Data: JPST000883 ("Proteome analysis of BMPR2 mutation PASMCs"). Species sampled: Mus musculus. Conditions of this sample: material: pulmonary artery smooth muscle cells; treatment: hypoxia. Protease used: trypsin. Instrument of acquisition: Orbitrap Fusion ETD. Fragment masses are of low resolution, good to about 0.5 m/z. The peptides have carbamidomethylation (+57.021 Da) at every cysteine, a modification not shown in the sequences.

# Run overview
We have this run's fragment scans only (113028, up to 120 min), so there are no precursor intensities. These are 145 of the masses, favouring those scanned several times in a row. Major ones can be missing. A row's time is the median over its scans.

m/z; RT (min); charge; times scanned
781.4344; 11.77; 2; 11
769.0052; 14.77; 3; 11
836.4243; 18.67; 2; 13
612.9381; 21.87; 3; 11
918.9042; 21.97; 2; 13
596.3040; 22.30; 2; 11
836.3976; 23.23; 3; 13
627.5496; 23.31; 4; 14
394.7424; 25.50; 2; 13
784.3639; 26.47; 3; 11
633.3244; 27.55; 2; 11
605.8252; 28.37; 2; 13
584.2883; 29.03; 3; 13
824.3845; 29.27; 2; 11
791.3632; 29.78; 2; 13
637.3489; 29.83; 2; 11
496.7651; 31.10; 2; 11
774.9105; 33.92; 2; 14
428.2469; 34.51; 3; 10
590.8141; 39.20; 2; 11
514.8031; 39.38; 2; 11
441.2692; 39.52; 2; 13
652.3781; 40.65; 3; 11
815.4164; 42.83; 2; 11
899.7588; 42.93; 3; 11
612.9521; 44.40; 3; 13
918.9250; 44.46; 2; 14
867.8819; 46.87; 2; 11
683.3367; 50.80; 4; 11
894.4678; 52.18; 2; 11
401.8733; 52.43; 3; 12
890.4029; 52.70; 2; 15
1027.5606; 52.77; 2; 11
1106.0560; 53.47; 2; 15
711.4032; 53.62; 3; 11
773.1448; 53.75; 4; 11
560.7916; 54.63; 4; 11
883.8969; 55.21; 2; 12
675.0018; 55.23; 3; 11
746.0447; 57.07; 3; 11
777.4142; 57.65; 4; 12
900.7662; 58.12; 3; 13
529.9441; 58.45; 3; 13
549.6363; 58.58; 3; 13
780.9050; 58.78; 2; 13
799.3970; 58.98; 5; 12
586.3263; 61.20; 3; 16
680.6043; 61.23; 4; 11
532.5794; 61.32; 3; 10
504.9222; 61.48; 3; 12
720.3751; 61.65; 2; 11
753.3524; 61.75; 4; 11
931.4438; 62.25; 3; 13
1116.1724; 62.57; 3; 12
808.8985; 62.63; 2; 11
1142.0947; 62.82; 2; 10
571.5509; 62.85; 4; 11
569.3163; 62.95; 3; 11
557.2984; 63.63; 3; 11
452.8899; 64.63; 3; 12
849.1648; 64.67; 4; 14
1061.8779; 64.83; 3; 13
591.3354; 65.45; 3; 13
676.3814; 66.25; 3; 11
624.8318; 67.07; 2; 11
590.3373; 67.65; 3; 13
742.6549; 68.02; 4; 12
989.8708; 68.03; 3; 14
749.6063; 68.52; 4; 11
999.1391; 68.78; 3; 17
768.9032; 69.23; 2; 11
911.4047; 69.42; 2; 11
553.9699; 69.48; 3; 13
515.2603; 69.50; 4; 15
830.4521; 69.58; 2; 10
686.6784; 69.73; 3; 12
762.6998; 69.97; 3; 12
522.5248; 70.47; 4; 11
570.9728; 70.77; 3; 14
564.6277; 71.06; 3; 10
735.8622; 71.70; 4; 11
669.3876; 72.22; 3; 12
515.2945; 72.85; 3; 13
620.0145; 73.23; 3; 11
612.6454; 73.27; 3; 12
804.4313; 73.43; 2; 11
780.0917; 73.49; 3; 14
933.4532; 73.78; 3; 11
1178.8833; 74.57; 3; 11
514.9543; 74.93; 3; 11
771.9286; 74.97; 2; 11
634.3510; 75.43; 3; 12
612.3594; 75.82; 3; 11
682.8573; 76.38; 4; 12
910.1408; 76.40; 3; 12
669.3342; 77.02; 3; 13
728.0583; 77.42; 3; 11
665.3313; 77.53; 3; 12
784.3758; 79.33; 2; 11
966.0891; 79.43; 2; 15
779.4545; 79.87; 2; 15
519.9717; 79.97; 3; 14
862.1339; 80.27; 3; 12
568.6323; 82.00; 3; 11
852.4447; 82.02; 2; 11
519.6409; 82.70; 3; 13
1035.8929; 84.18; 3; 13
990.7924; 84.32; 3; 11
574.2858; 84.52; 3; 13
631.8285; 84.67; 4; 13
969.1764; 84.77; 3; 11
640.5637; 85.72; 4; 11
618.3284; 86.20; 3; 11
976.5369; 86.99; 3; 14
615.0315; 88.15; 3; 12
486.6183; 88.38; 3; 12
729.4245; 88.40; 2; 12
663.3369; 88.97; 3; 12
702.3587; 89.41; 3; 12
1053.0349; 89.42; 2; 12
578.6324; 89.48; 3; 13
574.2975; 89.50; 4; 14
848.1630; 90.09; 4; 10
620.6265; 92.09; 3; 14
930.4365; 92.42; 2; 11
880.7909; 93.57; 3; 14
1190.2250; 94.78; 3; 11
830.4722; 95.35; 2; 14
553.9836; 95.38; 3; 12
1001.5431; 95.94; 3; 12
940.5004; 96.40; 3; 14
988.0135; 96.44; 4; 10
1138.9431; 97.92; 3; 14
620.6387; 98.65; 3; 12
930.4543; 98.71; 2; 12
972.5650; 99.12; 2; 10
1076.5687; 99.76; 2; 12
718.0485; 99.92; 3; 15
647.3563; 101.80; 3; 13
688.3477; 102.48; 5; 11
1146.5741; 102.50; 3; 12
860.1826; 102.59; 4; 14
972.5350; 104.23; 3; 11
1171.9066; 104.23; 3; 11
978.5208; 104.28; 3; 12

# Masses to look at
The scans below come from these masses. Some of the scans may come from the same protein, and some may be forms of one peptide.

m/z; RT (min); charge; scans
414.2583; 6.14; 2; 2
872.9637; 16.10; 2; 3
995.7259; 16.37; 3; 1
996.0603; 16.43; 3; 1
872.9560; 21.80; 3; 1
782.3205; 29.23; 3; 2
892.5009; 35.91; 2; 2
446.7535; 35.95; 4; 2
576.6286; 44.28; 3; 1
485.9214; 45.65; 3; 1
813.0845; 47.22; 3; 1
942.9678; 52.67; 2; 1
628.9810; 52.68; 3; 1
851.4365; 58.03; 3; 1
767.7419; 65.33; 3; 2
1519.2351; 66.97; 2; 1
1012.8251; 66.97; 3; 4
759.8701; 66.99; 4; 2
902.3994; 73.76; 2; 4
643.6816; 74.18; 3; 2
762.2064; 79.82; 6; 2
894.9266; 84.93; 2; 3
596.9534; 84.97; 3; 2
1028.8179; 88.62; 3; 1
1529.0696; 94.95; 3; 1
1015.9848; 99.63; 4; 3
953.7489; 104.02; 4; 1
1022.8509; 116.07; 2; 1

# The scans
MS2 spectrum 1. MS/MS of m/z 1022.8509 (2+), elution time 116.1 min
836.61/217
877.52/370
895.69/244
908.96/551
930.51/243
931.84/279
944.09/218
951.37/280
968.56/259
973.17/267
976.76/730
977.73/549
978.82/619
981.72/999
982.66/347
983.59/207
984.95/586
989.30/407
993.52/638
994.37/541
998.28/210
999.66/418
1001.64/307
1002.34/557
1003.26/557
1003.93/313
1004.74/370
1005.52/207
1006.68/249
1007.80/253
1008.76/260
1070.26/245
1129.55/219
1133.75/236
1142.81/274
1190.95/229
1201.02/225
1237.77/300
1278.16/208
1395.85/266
Peak identities: nothing assigned
Potential peptides: unknown

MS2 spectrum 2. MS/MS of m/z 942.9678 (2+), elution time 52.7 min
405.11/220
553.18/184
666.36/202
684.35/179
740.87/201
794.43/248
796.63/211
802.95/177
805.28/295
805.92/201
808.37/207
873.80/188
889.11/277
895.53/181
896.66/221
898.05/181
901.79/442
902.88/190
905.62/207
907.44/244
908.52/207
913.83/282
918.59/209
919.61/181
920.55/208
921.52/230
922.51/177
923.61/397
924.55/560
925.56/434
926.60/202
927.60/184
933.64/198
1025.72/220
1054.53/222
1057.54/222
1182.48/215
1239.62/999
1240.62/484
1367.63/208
Peak identities:
* 553.18 = y4
* 666.36 = y5
* 794.43 = y6
* 907.44 = y7
* 1054.53 = y8
* 1182.48 = y9
* 1239.62 = y10
* 1367.63 = y11
* 684.35 = y11^2+
* 740.87 = y12^2+
* 805.92 = y13^2+
* 405.11 = b3
* 1240.62 = y10 isotope
Potential peptides:
1) CDELKGQFLQLSQYR [confident]
Source protein: GDH/6PGL endoplasmic bifunctional protein (H6pd, Q8CFX1)

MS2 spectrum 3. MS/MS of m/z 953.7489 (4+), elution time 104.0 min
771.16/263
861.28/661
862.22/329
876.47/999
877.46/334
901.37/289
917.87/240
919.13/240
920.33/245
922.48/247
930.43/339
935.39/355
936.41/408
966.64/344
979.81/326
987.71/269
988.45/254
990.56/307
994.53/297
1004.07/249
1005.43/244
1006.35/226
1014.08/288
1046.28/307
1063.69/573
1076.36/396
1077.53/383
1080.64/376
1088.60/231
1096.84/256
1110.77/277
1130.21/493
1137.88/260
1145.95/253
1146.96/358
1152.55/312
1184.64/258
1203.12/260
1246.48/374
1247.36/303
Peak identities:
* 876.47 = y8
* 1005.43 = y9
* 1246.48 = b11
* 1096.84 = b20^2+
* 1145.95 = b21^2+
* 1076.36 = y10 or b9
* 877.46 = y8 isotope
* 1247.36 = b11 isotope
Potential peptides:
1) NLVSIIFCEAVAIYGIIMAIVISNMAEPFSATEPK [possible]
Source protein: V-type proton ATPase 21 kDa proteolipid subunit c'' (Atp6v0b, Q91V37), if the peptide is right

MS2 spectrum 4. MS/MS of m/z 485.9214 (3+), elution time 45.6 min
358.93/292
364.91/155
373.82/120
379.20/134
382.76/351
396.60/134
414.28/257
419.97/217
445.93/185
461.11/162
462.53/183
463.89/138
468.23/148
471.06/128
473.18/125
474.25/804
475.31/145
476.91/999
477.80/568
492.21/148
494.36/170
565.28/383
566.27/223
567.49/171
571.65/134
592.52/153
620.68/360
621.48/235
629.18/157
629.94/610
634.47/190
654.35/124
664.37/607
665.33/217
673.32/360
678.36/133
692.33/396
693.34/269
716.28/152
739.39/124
Peak identities:
* 494.36 = y4
* 565.28 = y5
* 664.37 = y6
* 414.28 = y7^2+
* 634.47 = y11^2+
* 629.18 = b6
* 396.60 = b7^2+
* 665.33 = y6 isotope
Potential peptides:
1) STTQNPYVAALYK [confident]
Source protein: Phospholipid phosphatase 3 (Plpp3, Q99JY8)

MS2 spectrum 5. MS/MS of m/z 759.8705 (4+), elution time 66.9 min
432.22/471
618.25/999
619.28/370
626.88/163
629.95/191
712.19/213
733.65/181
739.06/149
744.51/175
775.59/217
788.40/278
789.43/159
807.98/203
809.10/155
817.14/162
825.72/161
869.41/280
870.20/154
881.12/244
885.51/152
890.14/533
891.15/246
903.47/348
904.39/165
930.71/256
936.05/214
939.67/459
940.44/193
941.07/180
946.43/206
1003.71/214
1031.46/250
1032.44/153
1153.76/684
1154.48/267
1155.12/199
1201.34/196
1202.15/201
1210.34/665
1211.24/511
Peak identities:
* 432.22 = y4
* 618.25 = y5
* 788.40 = y7
* 903.47 = y8
* 1031.46 = y9
* 629.95 = y11^2+
* 744.51 = y13^2+
* 946.43 = y24^3+
* 775.59 = b13^2+
* 890.14 = b15^2+
* 939.67 = b16^2+
* 1003.71 = b17^2+
* 1153.76 = b20^2+
* 1210.34 = b21^2+
* 885.51 = y8-H2O
* 881.12 = b15-H2O^2+
* 619.28 = y5 isotope
* 789.43 = y7 isotope
* 904.39 = y8 isotope
* 1032.44 = y9 isotope
Potential peptides:
1) TVEDYQTLNKDIETQVQQDGLWEAGR [confident]
Source protein: GDH/6PGL endoplasmic bifunctional protein (H6pd, Q8CFX1)

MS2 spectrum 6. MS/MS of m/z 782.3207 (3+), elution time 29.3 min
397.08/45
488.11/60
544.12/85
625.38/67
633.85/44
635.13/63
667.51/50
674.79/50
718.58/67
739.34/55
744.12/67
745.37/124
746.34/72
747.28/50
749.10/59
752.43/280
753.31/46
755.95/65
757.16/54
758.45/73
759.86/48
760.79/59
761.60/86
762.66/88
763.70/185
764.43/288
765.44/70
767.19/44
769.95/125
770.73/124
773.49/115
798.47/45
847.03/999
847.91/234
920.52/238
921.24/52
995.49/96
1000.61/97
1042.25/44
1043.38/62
Peak identities:
* 674.79 = y11^2+
* 718.58 = y12^2+
* 798.47 = y13^2+
* 847.03 = y14^2+
* 920.52 = y15^2+
* 1000.61 = y16^2+
* 764.43 = b12^2+
* 488.11 = b4-H2O
* 635.13 = b5-H2O
Potential peptides:
1) ESECFPCSVCRDDQEEVAK [probable]
Source protein: Tumor necrosis factor receptor superfamily member 26 (Tnfrsf26, P83626)

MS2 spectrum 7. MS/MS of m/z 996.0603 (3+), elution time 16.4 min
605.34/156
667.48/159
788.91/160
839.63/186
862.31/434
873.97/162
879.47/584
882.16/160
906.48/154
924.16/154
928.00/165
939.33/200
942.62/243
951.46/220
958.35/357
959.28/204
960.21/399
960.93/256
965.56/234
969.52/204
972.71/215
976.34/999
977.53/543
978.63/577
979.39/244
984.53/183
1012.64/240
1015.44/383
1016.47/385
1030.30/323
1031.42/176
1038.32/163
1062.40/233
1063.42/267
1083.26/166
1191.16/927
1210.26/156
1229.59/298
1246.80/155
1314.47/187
Peak identities:
* 879.47 = y17^2+
* 978.63 = y19^2+
* 1062.40 = y21^2+
* 1191.16 = y23^2+
* 605.34 = b7
* 862.31 = b9
* 1030.30 = b11
* 1031.42 = b11 isotope
Potential peptides:
1) GSSQSSAPCPAPTPAPASSSSSCCGGGCCR isolated at M+1 [possible]
Source protein: Cysteine-rich C-terminal 1 (Crct1, Q6PAI5), if the peptide is right

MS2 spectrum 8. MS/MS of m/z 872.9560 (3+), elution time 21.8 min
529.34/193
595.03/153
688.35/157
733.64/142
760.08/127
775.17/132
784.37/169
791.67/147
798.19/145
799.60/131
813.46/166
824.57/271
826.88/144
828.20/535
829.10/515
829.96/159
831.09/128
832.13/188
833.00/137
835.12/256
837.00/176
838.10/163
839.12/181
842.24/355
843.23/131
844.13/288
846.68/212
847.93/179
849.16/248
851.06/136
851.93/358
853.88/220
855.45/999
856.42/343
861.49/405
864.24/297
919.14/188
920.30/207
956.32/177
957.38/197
Peak identities:
* 956.32 = y7
* 688.35 = y12^2+
* 920.30 = y16^2+
Potential peptides:
1) GCGGGCGGDSGCCGSSSTGCCCFPR [possible]
Source protein: Cysteine-rich C-terminal 1 (Crct1, Q6PAI5), if the peptide is right

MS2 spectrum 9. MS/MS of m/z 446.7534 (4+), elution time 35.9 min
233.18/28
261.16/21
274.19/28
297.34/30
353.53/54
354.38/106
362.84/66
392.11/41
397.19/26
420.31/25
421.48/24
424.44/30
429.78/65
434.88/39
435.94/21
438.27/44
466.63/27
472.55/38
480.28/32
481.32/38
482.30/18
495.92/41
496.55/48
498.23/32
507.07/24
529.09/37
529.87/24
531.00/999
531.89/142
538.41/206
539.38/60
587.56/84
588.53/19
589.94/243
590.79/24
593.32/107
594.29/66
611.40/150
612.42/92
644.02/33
Peak identities:
* 531.00 = y8^2+
* 587.56 = y9^2+
* 644.02 = y10^2+
* 498.23 = b5
* 611.40 = b6
* 480.28 = b5-H2O
* 593.32 = b6-H2O
Potential peptides:
1) QAVAQILPFRDQNRK [confident]
Source protein: GDH/6PGL endoplasmic bifunctional protein (H6pd, Q8CFX1)

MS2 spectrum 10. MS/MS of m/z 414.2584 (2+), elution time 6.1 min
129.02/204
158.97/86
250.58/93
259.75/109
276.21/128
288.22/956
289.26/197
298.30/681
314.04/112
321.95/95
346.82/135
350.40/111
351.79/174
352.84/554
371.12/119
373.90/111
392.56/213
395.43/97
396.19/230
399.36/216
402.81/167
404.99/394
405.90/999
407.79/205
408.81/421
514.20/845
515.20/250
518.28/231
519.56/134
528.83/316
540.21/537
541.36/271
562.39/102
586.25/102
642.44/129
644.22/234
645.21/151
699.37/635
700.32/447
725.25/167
Peak identities:
* 288.22 = y2
* 514.20 = y4
* 642.44 = y5
* 699.37 = y6
* 350.40 = y6^2+
* 314.04 = b3
* 540.21 = b5
* 404.99 = prec-H2O^2+
* 515.20 = y4 isotope
Potential peptides:
1) KGKPELR [possible]
Source protein: Large ribosomal subunit protein uL14 (Rpl23, P62830), if the peptide is right

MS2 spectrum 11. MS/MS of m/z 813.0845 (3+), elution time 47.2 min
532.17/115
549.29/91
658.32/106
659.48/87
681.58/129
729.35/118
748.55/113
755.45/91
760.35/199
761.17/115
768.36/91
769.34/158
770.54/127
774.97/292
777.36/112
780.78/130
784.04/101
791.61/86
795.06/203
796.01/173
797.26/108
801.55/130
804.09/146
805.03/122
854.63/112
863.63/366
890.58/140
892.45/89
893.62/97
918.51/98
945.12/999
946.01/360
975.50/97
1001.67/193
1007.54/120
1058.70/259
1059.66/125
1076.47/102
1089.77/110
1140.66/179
Peak identities:
* 729.35 = y6
* 892.45 = y7
* 1007.54 = y8
* 681.58 = y11^2+
* 774.97 = y19^3+
* 1076.47 = b9
* 1089.77 = b18^2+
Potential peptides:
1) DQAPYRTEDIQLDYKNNILK [probable]
Source protein: Matrix remodeling-associated protein 8 (Mxra8, Q9DBV4)

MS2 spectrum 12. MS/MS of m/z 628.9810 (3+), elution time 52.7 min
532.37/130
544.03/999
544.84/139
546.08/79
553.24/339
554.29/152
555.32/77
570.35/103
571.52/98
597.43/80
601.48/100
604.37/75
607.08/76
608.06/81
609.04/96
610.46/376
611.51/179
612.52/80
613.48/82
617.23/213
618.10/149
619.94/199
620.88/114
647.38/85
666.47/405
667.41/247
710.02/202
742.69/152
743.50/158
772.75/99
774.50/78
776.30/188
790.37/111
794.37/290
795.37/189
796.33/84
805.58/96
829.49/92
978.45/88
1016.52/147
Same neutral mass as scan 2, at another charge and at about the same time. Recurring here: that scan's y4, y5, y6 and y13^2+.
Peak identities:
* 553.24 = y4
* 666.47 = y5
* 794.37 = y6
* 805.58 = y13^2+
* 978.45 = b8
* 610.46 = b10^2+
* 774.50 = b13^2+
* 554.29 = y4 isotope
* 795.37 = y6 isotope
Potential peptides:
1) CDELKGQFLQLSQYR [confident]
Source protein: GDH/6PGL endoplasmic bifunctional protein (H6pd, Q8CFX1)

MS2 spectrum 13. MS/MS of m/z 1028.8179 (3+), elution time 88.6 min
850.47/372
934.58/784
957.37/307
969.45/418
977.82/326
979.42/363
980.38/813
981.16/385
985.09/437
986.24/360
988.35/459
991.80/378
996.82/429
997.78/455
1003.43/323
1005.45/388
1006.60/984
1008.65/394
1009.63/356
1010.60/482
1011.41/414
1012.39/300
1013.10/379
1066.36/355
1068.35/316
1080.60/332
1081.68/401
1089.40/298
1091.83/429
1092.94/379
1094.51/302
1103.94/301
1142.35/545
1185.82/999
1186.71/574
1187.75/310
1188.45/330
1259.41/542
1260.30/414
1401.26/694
Peak identities:
* 1010.60 = y17^2+
* 1401.26 = y23^2+
* 1142.35 = b20^2+ or y19^2+
Potential peptides:
1) APDPWFSTYDSTCQIAQ(deam)EIAEKIQER [unlikely]
2) APDPWFSTYDSTCQ(deam)IAQEIAEKIQER [unlikely]
3) APDPWFSTYDSTCQIAQEIAEKIQER isolated at M+1 [unlikely]
4) APDPWFSTYDSTCQIAQEIAEKIQ(deam)ER [unlikely]
Source protein: Syntaxin-8 (Stx8, O88983), if the peptide is right

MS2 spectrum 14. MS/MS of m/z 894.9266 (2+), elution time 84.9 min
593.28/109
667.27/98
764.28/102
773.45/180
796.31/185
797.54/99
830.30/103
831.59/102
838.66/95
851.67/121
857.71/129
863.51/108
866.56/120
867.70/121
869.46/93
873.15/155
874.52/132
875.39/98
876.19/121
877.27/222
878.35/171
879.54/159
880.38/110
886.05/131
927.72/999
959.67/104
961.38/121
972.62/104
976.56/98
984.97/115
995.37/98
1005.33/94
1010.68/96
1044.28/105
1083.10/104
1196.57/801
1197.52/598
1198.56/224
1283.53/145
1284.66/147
Peak identities:
* 667.27 = y5
* 796.31 = y6
* 1196.57 = y10
* 1283.53 = y11
* 593.28 = b5
* 886.05 = prec-H2O^2+
* 1197.52 = y10 isotope
* 1284.66 = y11 isotope
Potential peptides:
1) LMFNSPGFVEFVMDR [probable]
Source protein: 26S proteasome non-ATPase regulatory subunit 5 (Psmd5, Q8BJY1)

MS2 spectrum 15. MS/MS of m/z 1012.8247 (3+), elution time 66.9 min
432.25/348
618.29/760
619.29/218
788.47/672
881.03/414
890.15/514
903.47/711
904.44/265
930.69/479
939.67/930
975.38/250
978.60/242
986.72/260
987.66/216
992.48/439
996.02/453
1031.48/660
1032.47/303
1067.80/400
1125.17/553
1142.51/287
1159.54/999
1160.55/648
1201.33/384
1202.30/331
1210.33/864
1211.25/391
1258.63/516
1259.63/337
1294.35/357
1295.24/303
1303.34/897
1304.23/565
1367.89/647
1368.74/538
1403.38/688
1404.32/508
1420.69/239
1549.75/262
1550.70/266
The same neutral mass as scan 5, in a different charge state and at about the same time. Recurring here: that scan's b15^2+, b16^2+, b21^2+, y4, y5, y7, y8 and y9.
Peak identities:
* 432.25 = y4
* 618.29 = y5
* 788.47 = y7
* 903.47 = y8
* 1031.48 = y9
* 1159.54 = y10
* 1258.63 = y11
* 986.72 = y17^2+
* 1420.69 = b12
* 1549.75 = b13
* 890.15 = b15^2+
* 939.67 = b16^2+
* 1067.80 = b18^2+
* 1125.17 = b19^2+
* 1210.33 = b21^2+
* 1303.34 = b22^2+
* 1367.89 = b23^2+
* 1403.38 = b24^2+
* 1142.51 = y10-NH3
* 881.03 = b15-H2O^2+
* 619.29 = y5 isotope
* 904.44 = y8 isotope
* 1032.47 = y9 isotope
* 1160.55 = y10 isotope
* 1259.63 = y11 isotope
* 1550.70 = b13 isotope
Potential peptides:
1) TVEDYQTLNKDIETQVQQDGLWEAGR [probable]
Source protein: GDH/6PGL endoplasmic bifunctional protein (H6pd, Q8CFX1)

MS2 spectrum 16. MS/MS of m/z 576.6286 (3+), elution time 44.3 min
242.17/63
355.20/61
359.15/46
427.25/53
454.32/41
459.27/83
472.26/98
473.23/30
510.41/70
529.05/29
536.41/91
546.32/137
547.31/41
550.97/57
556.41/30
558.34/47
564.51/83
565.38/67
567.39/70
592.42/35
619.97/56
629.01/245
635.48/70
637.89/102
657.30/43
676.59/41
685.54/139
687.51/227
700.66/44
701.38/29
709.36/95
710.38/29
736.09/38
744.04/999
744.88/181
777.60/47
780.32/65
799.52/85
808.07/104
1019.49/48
Peak identities:
* 459.27 = y4
* 546.32 = y5
* 709.36 = y6
* 355.20 = y6^2+
* 780.32 = y7
* 536.41 = y9^2+
* 629.01 = y11^2+
* 685.54 = y12^2+
* 359.15 = b4
* 472.26 = b5
* 657.30 = b7
* 1019.49 = b10
* 510.41 = b10^2+
* 635.48 = b12^2+
* 454.32 = b5-H2O
* 473.23 = b5 isotope
* 547.31 = y5 isotope
* 710.38 = y6 isotope
Potential peptides:
1) SSAILGQYQAYSGQVR [confident]
Source protein: GDH/6PGL endoplasmic bifunctional protein (H6pd, Q8CFX1)

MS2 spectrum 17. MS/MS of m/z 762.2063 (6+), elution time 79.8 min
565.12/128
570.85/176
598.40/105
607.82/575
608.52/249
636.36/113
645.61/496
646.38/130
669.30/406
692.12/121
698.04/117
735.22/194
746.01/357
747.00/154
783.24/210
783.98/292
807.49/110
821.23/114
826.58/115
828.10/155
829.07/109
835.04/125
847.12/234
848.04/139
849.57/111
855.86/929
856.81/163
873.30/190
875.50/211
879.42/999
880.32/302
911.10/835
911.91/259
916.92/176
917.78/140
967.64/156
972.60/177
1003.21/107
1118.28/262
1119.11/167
Peak identities:
* 835.04 = y13^2+
* 972.60 = y15^2+
* 855.86 = y21^3+
* 879.42 = y22^3+
* 916.92 = y23^3+
* 847.12 = b15^2+
* 911.10 = b16^2+
* 1003.21 = b18^2+
* 967.64 = b17^2+ or b26^3+
Potential peptides:
1) VVFEKPFGHDHLSAQQLASELGSFFQEEEMYRVDHYLGK [probable]
Source protein: GDH/6PGL endoplasmic bifunctional protein (H6pd, Q8CFX1)

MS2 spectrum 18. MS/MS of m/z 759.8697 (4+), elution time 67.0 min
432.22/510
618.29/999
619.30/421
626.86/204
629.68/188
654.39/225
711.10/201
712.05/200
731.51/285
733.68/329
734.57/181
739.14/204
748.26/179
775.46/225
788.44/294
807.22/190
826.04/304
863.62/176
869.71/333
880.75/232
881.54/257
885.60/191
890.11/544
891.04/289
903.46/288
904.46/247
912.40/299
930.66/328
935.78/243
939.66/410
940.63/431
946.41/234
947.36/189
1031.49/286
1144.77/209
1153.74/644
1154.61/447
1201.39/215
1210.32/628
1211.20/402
The same neutral mass as scan 15, at another charge and at about the same time. Shared peaks include that scan's b15^2+, b16^2+, b21^2+, y4, y5, y7, y8 and y9.
Peak identities:
* 432.22 = y4
* 618.29 = y5
* 731.51 = y6
* 788.44 = y7
* 903.46 = y8
* 1031.49 = y9
* 946.41 = y24^3+
* 654.39 = b11^2+
* 711.10 = b12^2+
* 775.46 = b13^2+
* 826.04 = b14^2+
* 890.11 = b15^2+
* 939.66 = b16^2+
* 1153.74 = b20^2+
* 1210.32 = b21^2+
* 930.66 = b16-H2O^2+
* 1144.77 = b20-H2O^2+
* 619.30 = y5 isotope
Potential peptides:
1) TVEDYQTLNKDIETQVQQDGLWEAGR [confident]
Source protein: GDH/6PGL endoplasmic bifunctional protein (H6pd, Q8CFX1)

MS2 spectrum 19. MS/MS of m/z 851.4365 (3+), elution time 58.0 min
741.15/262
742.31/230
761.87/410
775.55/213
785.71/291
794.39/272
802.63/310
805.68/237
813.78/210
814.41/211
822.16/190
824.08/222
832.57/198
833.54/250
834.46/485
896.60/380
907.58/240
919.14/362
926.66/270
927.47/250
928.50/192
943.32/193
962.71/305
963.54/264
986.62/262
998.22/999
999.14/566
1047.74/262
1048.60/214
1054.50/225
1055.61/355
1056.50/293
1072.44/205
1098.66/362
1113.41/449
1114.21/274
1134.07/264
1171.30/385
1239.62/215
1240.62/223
Against scan 2, this peptide measures about 667.37 Da heavier. The peaks in common include scan 2's y6, y7, y10 and y13^2+. Shifted by that mass: that scan's b3 to 1072.44 (b9 here).
Peak identities:
* 794.39 = y6
* 907.58 = y7
* 1239.62 = y10
* 805.68 = y13^2+
* 1113.41 = y18^2+
* 775.55 = y19^3+
* 1072.44 = b9
* 741.15 = y12^2+ or b13-H2O^2+
* 943.32 = b8 or y15^2+
* 1054.50 = y8 or b9-H2O
Potential peptides:
1) DLVPSRCDELKGQFLQLSQYR [probable]
Source protein: GDH/6PGL endoplasmic bifunctional protein (H6pd, Q8CFX1)

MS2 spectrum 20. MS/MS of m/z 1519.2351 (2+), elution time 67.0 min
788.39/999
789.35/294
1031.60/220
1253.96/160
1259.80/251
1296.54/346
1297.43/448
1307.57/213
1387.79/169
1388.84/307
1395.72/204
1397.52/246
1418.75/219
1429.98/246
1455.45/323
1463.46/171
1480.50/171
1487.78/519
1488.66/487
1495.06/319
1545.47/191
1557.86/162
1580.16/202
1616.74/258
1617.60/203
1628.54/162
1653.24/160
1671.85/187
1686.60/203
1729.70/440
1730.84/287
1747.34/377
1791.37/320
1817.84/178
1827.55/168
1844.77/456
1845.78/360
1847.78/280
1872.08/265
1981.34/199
Peak identities:
* 788.39 = y7
* 1031.60 = y9
* 1487.78 = y13
* 1616.74 = y14
* 1729.70 = y15
* 1844.77 = y16
* 1296.54 = y22^2+
* 1418.75 = y24^2+
* 1307.57 = b11
* 789.35 = y7 isotope
* 1488.66 = y13 isotope
* 1617.60 = y14 isotope
* 1730.84 = y15 isotope
* 1845.78 = y16 isotope
Potential peptides:
1) TVEDYQTLNKDIETQVQQDGLWEAGR isolated at M+1 [probable]
Source protein: GDH/6PGL endoplasmic bifunctional protein (H6pd, Q8CFX1)

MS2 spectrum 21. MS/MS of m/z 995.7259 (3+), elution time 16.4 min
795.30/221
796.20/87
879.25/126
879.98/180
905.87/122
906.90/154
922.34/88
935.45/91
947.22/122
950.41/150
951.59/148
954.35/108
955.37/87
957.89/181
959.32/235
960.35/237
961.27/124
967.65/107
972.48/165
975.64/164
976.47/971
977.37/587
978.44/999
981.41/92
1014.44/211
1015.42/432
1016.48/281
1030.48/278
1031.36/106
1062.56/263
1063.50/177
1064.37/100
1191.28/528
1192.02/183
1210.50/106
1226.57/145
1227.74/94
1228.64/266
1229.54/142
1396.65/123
Peak identities:
* 795.30 = y15^2+
* 879.25 = y17^2+
* 978.44 = y19^2+
* 1062.56 = y21^2+
* 1191.28 = y23^2+
* 1226.57 = y24^2+
* 959.32 = b10
* 1030.48 = b11
* 1228.64 = b13
* 1396.65 = b15
* 1210.50 = b13-H2O
* 1031.36 = b11 isotope
* 1229.54 = b13 isotope
Potential peptides:
1) GSSQSSAPCPAPTPAPASSSSSCCGGGCCR [possible]
Source protein: Cysteine-rich C-terminal 1 (Crct1, Q6PAI5), if the peptide is right

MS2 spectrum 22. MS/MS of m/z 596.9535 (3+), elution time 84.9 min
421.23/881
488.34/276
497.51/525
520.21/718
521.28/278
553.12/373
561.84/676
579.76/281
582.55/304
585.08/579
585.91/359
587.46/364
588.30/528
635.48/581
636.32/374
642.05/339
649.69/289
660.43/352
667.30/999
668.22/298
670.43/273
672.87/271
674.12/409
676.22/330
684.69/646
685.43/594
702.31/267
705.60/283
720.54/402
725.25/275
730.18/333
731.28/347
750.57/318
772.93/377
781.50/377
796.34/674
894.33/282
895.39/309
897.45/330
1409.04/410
Peak identities:
* 421.23 = y3
* 520.21 = y4
* 667.30 = y5
* 796.34 = y6
* 895.39 = y7
* 642.05 = y11^2+
* 772.93 = y13^2+
* 894.33 = b8
* 497.51 = b9^2+
* 561.84 = b10^2+
* 635.48 = b11^2+
* 684.69 = b12^2+
* 750.57 = b13^2+
* 488.34 = b9-H2O^2+ or b4-H2O
* 521.28 = y4 isotope
* 668.22 = y5 isotope
Potential peptides:
1) LMFNSPGFVEFVMDR [confident]
Source protein: 26S proteasome non-ATPase regulatory subunit 5 (Psmd5, Q8BJY1)

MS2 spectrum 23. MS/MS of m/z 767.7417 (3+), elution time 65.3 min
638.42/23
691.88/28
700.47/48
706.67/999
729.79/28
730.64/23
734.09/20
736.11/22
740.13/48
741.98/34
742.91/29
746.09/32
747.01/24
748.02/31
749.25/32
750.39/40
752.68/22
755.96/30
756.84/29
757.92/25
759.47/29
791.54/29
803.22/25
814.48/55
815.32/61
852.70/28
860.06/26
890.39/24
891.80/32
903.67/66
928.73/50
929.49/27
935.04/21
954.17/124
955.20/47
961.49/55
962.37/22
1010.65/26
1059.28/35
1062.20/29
Peak identities:
* 706.67 = y12^2+
* 890.39 = b11
Potential peptides:
1) SGGPHGAGVLGVHLEGPFISREK [possible]
Source protein: N-acetylglucosamine-6-phosphate deacetylase (Amdhd2, Q8JZV7), if the peptide is right

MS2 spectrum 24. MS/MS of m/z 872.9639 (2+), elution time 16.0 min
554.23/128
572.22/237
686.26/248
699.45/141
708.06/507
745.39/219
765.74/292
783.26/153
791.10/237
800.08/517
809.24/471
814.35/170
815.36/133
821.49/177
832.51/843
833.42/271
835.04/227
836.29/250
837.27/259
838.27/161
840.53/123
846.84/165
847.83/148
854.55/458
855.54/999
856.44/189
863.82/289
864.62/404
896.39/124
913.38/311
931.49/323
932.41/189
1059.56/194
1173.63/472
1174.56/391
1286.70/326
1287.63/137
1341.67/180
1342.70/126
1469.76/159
Peak identities:
* 745.39 = y6
* 832.51 = y7
* 931.49 = y8
* 1059.56 = y9
* 1173.63 = y10
* 1286.70 = y11
* 708.06 = y12^2+
* 572.22 = b5
* 686.26 = b6
* 814.35 = b7
* 913.38 = b8
* 1341.67 = b12
* 1469.76 = b13
* 800.08 = b14^2+
* 554.23 = b5-H2O
* 896.39 = b8-NH3
* 863.82 = prec-H2O^2+
* 833.42 = y7 isotope
* 932.41 = y8 isotope
* 1174.56 = y10 isotope
* 1287.63 = y11 isotope
* 1342.70 = b12 isotope
Potential peptides:
1) SQDKLNQVSNNIKEK [confident]
Source protein: Very-long-chain 3-oxoacyl-CoA reductase (Hsd17b12, O70503)

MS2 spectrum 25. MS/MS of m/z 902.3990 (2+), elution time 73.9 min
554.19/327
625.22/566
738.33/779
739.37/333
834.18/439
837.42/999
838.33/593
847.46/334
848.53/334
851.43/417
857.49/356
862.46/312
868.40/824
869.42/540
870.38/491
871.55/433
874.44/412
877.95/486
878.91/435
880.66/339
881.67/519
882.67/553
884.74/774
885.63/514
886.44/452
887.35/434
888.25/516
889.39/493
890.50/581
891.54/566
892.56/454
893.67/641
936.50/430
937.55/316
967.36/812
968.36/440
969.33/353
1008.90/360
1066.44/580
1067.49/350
Peak identities:
* 936.50 = y8
* 554.19 = b4
* 868.40 = b8
* 893.67 = prec-H2O^2+
* 869.42 = b8 isotope
* 937.55 = y8 isotope
Potential peptides:
1) M(ox)RSYGVSAPGSLSCCR [possible]
Source protein: Adaptor-related protein complex 5, zeta 1 subunit (Ap5z1, A0A0G2JF65), if the peptide is right

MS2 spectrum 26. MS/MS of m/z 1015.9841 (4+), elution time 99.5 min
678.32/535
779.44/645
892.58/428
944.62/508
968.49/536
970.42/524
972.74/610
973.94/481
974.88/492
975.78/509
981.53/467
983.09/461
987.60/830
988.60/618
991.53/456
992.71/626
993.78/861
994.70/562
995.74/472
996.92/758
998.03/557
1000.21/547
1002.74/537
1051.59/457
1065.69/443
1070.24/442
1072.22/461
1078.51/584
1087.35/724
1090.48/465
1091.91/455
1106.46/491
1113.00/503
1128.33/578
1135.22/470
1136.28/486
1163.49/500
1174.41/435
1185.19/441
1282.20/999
Peak identities:
* 678.32 = y6
* 779.44 = y7
* 892.58 = y8
* 1087.35 = y18^2+
* 944.62 = b17^2+
Potential peptides:
1) KIFGEFSSSPFGDFQNVFDQPQEYIMELTFNQAAK isolated at M+1 [possible]
Source protein: DnaJ homolog subfamily A member 3, mitochondrial (Dnaja3, Q99M87), if the peptide is right

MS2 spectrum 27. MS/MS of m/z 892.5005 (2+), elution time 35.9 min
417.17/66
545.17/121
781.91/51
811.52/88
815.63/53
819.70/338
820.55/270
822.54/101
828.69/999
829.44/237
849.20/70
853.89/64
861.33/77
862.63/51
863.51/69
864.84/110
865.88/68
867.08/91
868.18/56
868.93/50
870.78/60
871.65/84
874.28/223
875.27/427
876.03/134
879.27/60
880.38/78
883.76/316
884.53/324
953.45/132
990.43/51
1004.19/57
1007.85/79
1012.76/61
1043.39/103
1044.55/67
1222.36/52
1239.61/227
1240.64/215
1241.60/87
Peak identities:
* 417.17 = y3
* 545.17 = y4
* 828.69 = y14^2+
* 1239.61 = b11
* 819.70 = b14^2+ or y14-H2O^2+
* 883.76 = prec-H2O^2+
* 1240.64 = b11 isotope
Potential peptides:
1) QAVAQILPFRDQNRK [probable]
Source protein: GDH/6PGL endoplasmic bifunctional protein (H6pd, Q8CFX1)

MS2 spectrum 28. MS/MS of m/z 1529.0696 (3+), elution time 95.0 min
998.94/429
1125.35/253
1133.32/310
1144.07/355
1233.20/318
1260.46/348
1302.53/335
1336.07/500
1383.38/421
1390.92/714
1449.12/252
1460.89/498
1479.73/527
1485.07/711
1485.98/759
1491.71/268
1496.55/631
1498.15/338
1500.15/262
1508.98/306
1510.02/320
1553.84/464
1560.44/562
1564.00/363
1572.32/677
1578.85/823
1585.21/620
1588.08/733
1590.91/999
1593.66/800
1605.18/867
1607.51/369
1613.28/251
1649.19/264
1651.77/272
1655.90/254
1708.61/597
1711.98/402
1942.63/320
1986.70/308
Peak identities:
* 1593.66 = y12
* 1491.71 = y24^2+
* 1605.18 = y26^2+
* 1390.92 = y35^3+
* 1496.55 = b27^2+
* 1560.44 = b28^2+
* 1302.53 = b24^2+ or b12-NH3
Potential peptides:
1) NGKDVGIRCVGYGPEEDLTNITDVQFLQSTRPQMPFWCR isolated at M+1 [possible]
2) N(deam)GKDVGIRCVGYGPEEDLTNITDVQFLQSTRPQMPFWCR [unlikely]
Source protein: Inner nuclear membrane protein Man1 (Lemd3, Q9WU40), if the peptide is right

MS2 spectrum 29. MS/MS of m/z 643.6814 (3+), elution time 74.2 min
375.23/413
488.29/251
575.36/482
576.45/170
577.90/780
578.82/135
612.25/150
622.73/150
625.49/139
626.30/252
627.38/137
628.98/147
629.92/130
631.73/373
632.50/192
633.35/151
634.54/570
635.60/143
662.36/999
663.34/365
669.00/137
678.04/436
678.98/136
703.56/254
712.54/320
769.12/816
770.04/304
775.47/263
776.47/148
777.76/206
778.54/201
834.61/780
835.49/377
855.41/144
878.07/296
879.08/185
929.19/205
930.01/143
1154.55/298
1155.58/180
Peak identities:
* 375.23 = y3
* 488.29 = y4
* 575.36 = y5
* 662.36 = y6
* 775.47 = y7
* 612.25 = b5
* 855.41 = b8
* 1154.55 = b11
* 577.90 = b11^2+
* 634.54 = b12^2+
* 678.04 = b13^2+
* 777.76 = b15^2+
* 834.61 = b16^2+
* 878.07 = b17^2+
* 625.49 = b12-H2O^2+
* 669.00 = b13-H2O^2+
* 712.54 = b14-H2O^2+
* 769.12 = b15-H2O^2+
* 576.45 = y5 isotope
* 663.34 = y6 isotope
* 776.47 = y7 isotope
* 1155.58 = b11 isotope
Potential peptides:
1) IIQEQDAGLDALSSIISR [probable]
Source protein: Syntaxin-8 (Stx8, O88983)

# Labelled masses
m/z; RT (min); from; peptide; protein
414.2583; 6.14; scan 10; KGKPELR (uncertain); Rpl23, if the peptide is right
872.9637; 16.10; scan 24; SQDKLNQVSNNIKEK; Hsd17b12
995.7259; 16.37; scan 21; GSSQSSAPCPAPTPAPASSSSSCCGGGCCR (uncertain); Crct1, if the peptide is right
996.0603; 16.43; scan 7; GSSQSSAPCPAPTPAPASSSSSCCGGGCCR isolated at M+1 (uncertain); Crct1, if the peptide is right
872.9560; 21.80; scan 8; GCGGGCGGDSGCCGSSSTGCCCFPR (uncertain); Crct1, if the peptide is right
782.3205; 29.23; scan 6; ESECFPCSVCRDDQEEVAK; Tnfrsf26
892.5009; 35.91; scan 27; QAVAQILPFRDQNRK; H6pd
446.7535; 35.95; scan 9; QAVAQILPFRDQNRK; H6pd
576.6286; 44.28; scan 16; SSAILGQYQAYSGQVR; H6pd
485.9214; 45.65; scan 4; STTQNPYVAALYK; Plpp3
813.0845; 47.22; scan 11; DQAPYRTEDIQLDYKNNILK; Mxra8
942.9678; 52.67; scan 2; CDELKGQFLQLSQYR; H6pd
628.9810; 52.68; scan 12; CDELKGQFLQLSQYR; H6pd
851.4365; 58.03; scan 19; DLVPSRCDELKGQFLQLSQYR; H6pd
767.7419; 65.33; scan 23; SGGPHGAGVLGVHLEGPFISREK (uncertain); Amdhd2, if the peptide is right
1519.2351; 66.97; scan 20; TVEDYQTLNKDIETQVQQDGLWEAGR isolated at M+1; H6pd
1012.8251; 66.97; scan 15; TVEDYQTLNKDIETQVQQDGLWEAGR; H6pd
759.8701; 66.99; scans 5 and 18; TVEDYQTLNKDIETQVQQDGLWEAGR; H6pd
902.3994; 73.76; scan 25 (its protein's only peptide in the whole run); M(ox)RSYGVSAPGSLSCCR (uncertain); Ap5z1, if the peptide is right (rests on one peptide)
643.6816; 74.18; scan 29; IIQEQDAGLDALSSIISR; Stx8
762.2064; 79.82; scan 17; VVFEKPFGHDHLSAQQLASELGSFFQEEEMYRVDHYLGK; H6pd
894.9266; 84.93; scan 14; LMFNSPGFVEFVMDR; Psmd5
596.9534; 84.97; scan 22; LMFNSPGFVEFVMDR; Psmd5
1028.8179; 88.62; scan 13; APDPWFSTYDSTCQIAQ(deam)EIAEKIQER (only a guess); Stx8, if the peptide is right
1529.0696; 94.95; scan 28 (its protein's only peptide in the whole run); NGKDVGIRCVGYGPEEDLTNITDVQFLQSTRPQMPFWCR isolated at M+1 (only a guess); Lemd3, if the peptide is right (rests on one peptide)
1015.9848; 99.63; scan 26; KIFGEFSSSPFGDFQNVFDQPQEYIMELTFNQAAK isolated at M+1 (uncertain); Dnaja3, if the peptide is right
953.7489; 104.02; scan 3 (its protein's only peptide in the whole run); NLVSIIFCEAVAIYGIIMAIVISNMAEPFSATEPK (uncertain); Atp6v0b, if the peptide is right (rests on one peptide)
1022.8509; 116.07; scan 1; not assigned; -

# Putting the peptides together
- Scans 2, 5, 9, 12, 15, 16, 17, 18, 19, 20 and 27: 6 peptides of GDH/6PGL endoplasmic bifunctional protein (H6pd, Q8CFX1). These scans cover residues 86-106, 110-135, 167-220 and 303-318 of its 789 residues.